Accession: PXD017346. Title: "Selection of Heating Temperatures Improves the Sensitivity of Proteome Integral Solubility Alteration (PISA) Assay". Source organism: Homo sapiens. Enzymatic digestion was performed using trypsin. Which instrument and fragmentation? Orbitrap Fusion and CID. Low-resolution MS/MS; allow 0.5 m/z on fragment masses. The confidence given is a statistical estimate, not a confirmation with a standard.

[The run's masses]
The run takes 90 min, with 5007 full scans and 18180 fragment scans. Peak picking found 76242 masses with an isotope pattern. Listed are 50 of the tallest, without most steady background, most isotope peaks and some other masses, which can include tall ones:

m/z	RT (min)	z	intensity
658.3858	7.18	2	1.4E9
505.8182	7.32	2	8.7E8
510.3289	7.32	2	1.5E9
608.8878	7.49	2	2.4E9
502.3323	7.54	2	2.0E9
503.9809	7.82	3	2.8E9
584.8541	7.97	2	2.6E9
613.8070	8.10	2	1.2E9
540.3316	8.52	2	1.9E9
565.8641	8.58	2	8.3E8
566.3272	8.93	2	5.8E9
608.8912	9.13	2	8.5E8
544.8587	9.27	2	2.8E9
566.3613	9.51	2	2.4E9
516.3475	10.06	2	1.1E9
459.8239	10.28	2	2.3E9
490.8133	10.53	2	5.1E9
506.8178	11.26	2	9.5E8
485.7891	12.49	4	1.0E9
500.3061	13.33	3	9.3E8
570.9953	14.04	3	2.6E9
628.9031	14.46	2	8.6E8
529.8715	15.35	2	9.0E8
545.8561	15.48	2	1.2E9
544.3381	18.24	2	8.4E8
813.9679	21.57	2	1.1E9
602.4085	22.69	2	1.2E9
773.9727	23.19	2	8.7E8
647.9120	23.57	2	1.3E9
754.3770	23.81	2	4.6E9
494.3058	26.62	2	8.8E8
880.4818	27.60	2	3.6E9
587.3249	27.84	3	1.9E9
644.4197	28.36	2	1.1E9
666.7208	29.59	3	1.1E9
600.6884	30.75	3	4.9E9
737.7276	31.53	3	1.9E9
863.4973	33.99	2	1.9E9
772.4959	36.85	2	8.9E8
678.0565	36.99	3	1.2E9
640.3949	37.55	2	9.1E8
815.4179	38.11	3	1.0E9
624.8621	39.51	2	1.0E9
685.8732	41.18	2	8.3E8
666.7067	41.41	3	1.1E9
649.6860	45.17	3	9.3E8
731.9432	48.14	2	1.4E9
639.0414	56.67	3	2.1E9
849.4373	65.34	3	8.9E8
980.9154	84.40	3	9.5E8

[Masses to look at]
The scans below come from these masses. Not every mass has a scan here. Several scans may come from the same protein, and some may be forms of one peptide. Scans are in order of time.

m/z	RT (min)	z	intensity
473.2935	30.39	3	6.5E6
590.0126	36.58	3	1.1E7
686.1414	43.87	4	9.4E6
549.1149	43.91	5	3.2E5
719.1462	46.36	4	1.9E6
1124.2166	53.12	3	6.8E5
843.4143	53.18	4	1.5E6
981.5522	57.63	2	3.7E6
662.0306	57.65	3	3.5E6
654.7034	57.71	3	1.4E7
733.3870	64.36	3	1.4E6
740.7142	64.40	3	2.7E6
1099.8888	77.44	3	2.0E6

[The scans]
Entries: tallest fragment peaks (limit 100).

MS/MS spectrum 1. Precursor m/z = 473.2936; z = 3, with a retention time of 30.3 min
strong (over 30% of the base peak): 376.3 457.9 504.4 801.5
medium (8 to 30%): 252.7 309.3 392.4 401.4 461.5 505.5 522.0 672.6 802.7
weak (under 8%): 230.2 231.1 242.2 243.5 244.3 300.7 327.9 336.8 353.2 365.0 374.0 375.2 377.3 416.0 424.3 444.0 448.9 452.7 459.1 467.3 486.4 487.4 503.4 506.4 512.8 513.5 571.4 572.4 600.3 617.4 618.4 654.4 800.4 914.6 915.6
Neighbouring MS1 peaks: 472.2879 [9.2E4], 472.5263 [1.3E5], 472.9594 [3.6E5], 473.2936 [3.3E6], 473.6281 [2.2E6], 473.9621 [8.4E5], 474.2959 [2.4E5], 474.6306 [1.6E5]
Peptide call: (+229.16)-DLLTELQK(+229.16)
How sure: high
Peak annotations:
y2²⁺: 252.7
y3²⁺: 309.3
y4²⁺: 374.0
y1: 376.3
y1 M+1: 377.3
b5-H2O²⁺: 392.4
b5²⁺: 401.4
y5²⁺: 424.3
b6-H2O²⁺: 448.9
b6²⁺: 457.9
y2-NH3: 487.4
y2: 504.4
y2 M+1: 505.5
b7-H2O²⁺: 512.8
b7²⁺: 522.0
b3: 571.4
b3 M+1: 572.4
y3: 617.4
y3 M+1: 618.4
b4: 672.6
b5: 801.5
b6: 914.6
b6 M+1: 915.6

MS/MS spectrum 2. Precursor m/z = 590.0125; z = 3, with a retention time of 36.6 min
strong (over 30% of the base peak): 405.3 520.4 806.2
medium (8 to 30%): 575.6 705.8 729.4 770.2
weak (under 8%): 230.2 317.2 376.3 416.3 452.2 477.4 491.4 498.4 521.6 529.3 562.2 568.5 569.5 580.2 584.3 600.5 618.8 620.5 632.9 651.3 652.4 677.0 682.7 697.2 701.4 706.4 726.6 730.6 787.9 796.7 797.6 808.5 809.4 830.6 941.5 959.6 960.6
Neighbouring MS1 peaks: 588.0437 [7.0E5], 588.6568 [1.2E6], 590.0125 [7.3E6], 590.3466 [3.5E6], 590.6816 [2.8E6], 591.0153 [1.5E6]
Peptide call: unknown

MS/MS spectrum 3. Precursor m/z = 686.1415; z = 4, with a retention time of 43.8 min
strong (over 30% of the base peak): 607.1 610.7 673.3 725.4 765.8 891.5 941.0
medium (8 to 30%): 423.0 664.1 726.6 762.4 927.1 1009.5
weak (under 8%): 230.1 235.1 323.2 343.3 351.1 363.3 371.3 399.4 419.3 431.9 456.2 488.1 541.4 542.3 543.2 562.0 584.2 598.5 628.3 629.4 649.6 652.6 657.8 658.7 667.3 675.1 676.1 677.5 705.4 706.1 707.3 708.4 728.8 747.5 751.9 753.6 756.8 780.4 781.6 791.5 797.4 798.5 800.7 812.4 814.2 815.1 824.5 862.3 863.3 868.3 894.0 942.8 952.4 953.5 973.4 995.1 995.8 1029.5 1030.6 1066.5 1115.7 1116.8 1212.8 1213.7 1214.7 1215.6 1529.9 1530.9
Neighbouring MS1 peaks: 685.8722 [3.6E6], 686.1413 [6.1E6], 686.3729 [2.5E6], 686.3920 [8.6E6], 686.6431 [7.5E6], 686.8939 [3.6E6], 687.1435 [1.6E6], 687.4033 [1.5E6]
Peptide call: (+229.16)-LLQGRPPLDFYPPGVHPSGLVPR
How sure: high
Peak annotations:
b1: 343.3
y7²⁺: 363.3
y8-H2O²⁺: 423.0
y8²⁺: 431.9
y5: 541.4
y5 M+1: 542.3
y12²⁺: 607.1
b9²⁺: 610.7
y6: 628.3
y6 M+1: 629.4
b16³⁺: 673.3
y7-H2O: 707.3
y7: 725.4
y14²⁺: 762.4
b11²⁺: 765.8
b12²⁺: 814.2
b14²⁺: 891.5
b15²⁺: 941.0
b16²⁺: 1009.5
y11: 1115.7
y11 M+1: 1116.8
b11: 1529.9

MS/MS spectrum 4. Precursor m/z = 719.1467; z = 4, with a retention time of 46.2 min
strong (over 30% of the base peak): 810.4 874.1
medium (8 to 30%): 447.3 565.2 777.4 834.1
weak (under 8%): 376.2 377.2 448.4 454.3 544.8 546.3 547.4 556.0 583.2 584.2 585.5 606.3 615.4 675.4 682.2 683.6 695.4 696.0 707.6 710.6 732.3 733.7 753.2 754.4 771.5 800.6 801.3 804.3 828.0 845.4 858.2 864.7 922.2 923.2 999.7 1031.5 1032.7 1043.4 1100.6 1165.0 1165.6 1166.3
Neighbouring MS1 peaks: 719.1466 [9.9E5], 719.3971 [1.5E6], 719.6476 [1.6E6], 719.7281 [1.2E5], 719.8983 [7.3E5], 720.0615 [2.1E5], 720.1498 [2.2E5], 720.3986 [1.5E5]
Peptide call: (+229.16)-FPLEEPGPRPLPWPPGSDEVAK(+229.16)
How sure: high
Peak annotations:
y1: 376.2
y2: 447.3
y2 M+1: 448.4
y3: 546.3
y3 M+1: 547.4
y9²⁺: 565.2
y8: 1031.5

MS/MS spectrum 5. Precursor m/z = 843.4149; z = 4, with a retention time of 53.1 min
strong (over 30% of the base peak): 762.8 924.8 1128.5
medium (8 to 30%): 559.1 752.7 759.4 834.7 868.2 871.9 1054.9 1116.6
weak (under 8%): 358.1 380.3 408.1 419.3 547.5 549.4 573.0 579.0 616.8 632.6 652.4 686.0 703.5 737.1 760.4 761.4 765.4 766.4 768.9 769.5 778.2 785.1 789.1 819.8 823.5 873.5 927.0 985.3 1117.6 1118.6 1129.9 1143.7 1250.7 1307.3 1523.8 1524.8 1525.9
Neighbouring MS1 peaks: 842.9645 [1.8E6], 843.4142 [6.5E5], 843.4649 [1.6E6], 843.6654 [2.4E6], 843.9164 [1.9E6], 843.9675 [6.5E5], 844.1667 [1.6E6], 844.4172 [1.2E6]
Peptide call: (+229.16)-NSC(+57.02)ISGERGEEQSAIPYFPFIPDQPFR
How sure: fairly high
Peak annotations:
y6²⁺: 380.3
y9²⁺: 559.1
y10²⁺: 632.6
y6: 759.4
y6 M+1: 760.4
y12²⁺: 762.8
b14²⁺: 868.2
b15²⁺: 924.8
b17²⁺: 1054.9
y9: 1116.6
y9 M+1: 1117.6
b18²⁺: 1128.5
y12: 1523.8
y12 M+1: 1524.8

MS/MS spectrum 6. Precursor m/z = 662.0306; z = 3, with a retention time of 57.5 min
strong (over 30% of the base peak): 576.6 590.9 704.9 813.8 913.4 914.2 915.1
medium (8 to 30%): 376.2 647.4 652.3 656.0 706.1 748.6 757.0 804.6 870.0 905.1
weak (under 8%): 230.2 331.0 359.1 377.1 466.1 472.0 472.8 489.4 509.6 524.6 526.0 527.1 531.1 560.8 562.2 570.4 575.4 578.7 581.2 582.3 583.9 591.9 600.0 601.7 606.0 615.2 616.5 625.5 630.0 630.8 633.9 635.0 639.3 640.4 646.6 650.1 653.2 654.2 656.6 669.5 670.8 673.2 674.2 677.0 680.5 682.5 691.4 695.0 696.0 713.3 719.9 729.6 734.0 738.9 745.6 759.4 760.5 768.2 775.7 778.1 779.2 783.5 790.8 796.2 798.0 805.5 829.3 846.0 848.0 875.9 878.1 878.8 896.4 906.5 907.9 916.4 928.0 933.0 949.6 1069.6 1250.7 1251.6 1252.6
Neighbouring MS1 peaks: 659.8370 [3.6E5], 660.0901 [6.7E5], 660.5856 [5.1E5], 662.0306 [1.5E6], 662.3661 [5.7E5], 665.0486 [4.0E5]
Peptide call: (+229.16)-EISGLWNELDSLK(+229.16) + a sodium ion in place of a proton (+21.982 Da) (site open)
How sure: fairly high
Peak annotations:
y1: 376.2
y1 M+1: 377.1
y2: 489.4
y3: 576.6
b8²⁺: 590.9
b4: 616.5
b9²⁺: 647.4
parent-H2O³⁺: 656.0
y4: 691.4
b10²⁺: 704.9
b11²⁺: 748.6
y11²⁺: 757.0
y5 or y12-H2O²⁺: 804.6
y12²⁺: 813.8
y7: 1069.6

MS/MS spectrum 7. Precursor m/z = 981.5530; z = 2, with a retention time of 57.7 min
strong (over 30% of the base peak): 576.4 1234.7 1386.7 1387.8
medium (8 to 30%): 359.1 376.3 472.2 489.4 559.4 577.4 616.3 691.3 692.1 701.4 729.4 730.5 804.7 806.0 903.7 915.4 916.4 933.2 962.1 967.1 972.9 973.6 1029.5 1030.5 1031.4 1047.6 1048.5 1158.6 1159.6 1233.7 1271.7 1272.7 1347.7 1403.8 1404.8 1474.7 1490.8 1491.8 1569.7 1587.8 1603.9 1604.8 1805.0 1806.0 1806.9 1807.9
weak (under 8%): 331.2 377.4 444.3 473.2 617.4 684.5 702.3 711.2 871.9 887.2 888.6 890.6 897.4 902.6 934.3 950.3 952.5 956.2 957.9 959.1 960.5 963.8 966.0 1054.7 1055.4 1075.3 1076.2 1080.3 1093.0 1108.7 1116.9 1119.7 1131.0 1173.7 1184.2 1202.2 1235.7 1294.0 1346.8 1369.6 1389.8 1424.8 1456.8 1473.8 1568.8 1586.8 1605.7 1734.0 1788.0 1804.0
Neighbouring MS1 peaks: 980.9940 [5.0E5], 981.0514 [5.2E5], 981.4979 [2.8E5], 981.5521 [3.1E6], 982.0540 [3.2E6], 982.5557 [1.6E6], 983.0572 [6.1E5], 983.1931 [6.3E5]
Relative to scan 6, this peptide measures about 21.98 Da lighter. The peaks in common include that scan's b4, y1, y2, y3 and y4. Shifted by that mass: that scan's y7 to 1047.6.
Peptide call: (+229.16)-EISGLWNELDSLK(+229.16)
How sure: high
Peak annotations:
a1: 331.2
b1: 359.1
y1: 376.3
y1 M+1: 377.4
a2: 444.3
b2: 472.2
b2 M+1: 473.2
y2: 489.4
b3: 559.4
y3: 576.4
y3 M+1: 577.4
b4: 616.3
y4: 691.3
a5: 701.4
b5: 729.4
b5 M+1: 730.5
y5: 804.7
b6: 915.4
b7: 1029.5
y7: 1047.6
y7 M+1: 1048.5
b8: 1158.6
b8 M+1: 1159.6
y8: 1233.7
b9: 1271.7
b9 M+1: 1272.7
y9: 1346.8
b10-NH3: 1369.6
b10: 1386.7
y10: 1403.8
b11-NH3: 1456.8
y11: 1490.8
b12-H2O: 1568.8
b12-NH3: 1569.7
y12: 1603.9

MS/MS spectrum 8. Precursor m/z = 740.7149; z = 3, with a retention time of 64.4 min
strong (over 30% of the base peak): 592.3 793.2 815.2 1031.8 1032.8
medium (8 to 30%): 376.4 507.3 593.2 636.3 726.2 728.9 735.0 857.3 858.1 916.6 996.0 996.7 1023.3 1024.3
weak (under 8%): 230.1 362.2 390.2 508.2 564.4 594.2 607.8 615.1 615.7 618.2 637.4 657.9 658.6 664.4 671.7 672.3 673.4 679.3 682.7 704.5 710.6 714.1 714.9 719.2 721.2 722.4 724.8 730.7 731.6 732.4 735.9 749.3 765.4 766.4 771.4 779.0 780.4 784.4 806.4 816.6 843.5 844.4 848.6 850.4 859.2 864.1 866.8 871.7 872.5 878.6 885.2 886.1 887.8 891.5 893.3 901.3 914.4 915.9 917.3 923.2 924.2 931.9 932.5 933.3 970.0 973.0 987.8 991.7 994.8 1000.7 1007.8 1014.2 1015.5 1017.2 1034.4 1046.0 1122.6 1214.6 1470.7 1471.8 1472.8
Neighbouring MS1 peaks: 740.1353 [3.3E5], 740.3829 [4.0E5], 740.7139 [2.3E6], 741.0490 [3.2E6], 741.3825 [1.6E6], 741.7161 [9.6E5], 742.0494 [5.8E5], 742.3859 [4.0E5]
Peptide call: no confident match

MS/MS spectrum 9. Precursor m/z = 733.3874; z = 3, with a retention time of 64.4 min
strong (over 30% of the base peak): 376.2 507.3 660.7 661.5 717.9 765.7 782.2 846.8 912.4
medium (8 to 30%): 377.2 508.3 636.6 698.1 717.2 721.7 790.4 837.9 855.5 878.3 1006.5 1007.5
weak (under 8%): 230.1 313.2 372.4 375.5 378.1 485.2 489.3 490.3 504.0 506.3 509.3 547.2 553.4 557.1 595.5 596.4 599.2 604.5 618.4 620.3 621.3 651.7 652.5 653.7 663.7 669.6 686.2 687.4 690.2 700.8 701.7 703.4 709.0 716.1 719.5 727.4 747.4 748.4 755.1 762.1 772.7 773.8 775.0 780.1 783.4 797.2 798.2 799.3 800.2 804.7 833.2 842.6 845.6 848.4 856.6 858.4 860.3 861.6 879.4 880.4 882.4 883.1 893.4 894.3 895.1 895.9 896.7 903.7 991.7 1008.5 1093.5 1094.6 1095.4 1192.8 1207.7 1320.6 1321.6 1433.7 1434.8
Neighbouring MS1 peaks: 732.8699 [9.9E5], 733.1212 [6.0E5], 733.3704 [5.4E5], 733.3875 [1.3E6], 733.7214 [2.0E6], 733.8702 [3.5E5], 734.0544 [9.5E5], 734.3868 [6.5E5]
Peptide call: (+229.16)-C(+57.02)SDSTLLSNLLEEMK(+229.16)
How sure: high
Peak annotations:
y1: 376.2
y1 M+1: 377.2
y2: 507.3
y2 M+1: 508.3
y7²⁺: 553.4
y3-H2O: 618.4
b10²⁺: 660.7
b11²⁺: 717.2
y4-H2O: 747.4
b12²⁺: 782.2
b13²⁺: 846.8
y5: 878.3
y5 M+1: 879.4
b6: 893.4
b6 M+1: 894.3
b14²⁺: 912.4
b7: 1006.5
b7 M+1: 1007.5
b8: 1093.5
b8 M+1: 1094.6
b10: 1320.6
b11: 1433.7
b11 M+1: 1434.8

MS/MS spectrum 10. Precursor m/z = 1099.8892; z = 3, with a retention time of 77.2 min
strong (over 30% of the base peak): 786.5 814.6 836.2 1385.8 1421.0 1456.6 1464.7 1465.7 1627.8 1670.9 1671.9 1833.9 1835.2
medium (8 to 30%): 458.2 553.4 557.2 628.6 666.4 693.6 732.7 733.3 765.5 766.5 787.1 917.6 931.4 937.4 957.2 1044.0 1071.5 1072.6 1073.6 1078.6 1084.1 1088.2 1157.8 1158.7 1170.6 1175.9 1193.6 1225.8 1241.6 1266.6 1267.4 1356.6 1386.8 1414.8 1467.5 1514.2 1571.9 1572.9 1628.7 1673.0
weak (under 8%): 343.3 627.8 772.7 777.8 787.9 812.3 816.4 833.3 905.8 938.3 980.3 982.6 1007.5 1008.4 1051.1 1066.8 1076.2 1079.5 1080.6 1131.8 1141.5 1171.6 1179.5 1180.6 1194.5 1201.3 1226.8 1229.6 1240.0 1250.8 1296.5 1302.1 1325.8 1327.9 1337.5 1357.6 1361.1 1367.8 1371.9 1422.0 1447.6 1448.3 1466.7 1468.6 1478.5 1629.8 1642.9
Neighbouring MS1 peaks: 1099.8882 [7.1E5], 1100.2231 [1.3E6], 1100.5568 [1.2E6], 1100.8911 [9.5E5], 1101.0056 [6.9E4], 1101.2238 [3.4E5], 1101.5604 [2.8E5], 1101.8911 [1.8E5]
Peptide call: (+229.16)-IPIIVGDYGPMWVYPTSTFDC(+57.02)VVADPR
How sure: high
Peak annotations:
b1: 343.3
y4: 458.2
b3: 553.4
y5: 557.2
b4: 666.4
b11²⁺: 693.6
y13²⁺: 733.3
b5: 765.5
b5 M+1: 766.5
b12²⁺: 786.5
y14²⁺: 814.6
y7: 816.4
b13²⁺: 836.2
b14²⁺: 917.6
y8: 931.4
y16²⁺ or b15-H2O²⁺: 957.2
b16-H2O²⁺: 1007.5
b17-H2O²⁺: 1051.1
y9: 1078.6
y9 M+1: 1079.5
b9: 1157.8
b9 M+1: 1158.7
y10: 1179.5
y10 M+1: 1180.6
y21-H2O²⁺: 1229.6
b20²⁺: 1241.6
y11: 1266.6
y22²⁺: 1267.4
b11: 1385.8
b11 M+1: 1386.8
b23²⁺: 1421.0
b24²⁺: 1456.6
y13: 1464.7
y13 M+1: 1465.7
y26²⁺: 1478.5
b25²⁺: 1514.2
b12: 1571.9
b12 M+1: 1572.9
y14: 1627.8
y14 M+1: 1628.7
b13: 1670.9
b13 M+1: 1671.9
b14: 1833.9

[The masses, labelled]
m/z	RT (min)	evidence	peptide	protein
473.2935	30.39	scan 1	(+229.16)-DLLTELQK(+229.16)	KTN1
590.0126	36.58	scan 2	unassigned	-
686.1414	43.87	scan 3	(+229.16)-LLQGRPPLDFYPPGVHPSGLVPR	PRRC2A
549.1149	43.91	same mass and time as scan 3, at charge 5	(+229.16)-LLQGRPPLDFYPPGVHPSGLVPR	PRRC2A
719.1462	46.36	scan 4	(+229.16)-FPLEEPGPRPLPWPPGSDEVAK(+229.16)	PRRC2A
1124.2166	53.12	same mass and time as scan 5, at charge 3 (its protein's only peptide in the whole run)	(+229.16)-NSC(+57.02)ISGERGEEQSAIPYFPFIPDQPFR	LGALSL (rests on one peptide)
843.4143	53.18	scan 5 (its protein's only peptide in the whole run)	(+229.16)-NSC(+57.02)ISGERGEEQSAIPYFPFIPDQPFR	LGALSL (rests on one peptide)
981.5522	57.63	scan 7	(+229.16)-EISGLWNELDSLK(+229.16)	KTN1
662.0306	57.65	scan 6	(+229.16)-EISGLWNELDSLK(+229.16) with a sodium ion in place of a proton (+21.982 Da); the site is not settled	KTN1
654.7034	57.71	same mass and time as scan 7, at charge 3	(+229.16)-EISGLWNELDSLK(+229.16)	KTN1
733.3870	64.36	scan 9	(+229.16)-C(+57.02)SDSTLLSNLLEEMK(+229.16)	AP3D1
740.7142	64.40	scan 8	unassigned	-
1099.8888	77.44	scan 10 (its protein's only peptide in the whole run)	(+229.16)-IPIIVGDYGPMWVYPTSTFDC(+57.02)VVADPR	SNX9 (rests on one peptide)

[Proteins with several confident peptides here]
- Scans 1, 6 and 7: 2 peptides of Kinectin (KTN1, Q86UP2). These scans cover residues 1007-1019 and 1232-1239 of its 1357 residues.
- Scans 3 and 4: 2 peptides of Protein PRRC2A (PRRC2A, P48634). These scans cover residues 734-756 and 854-875 of its 2157 residues.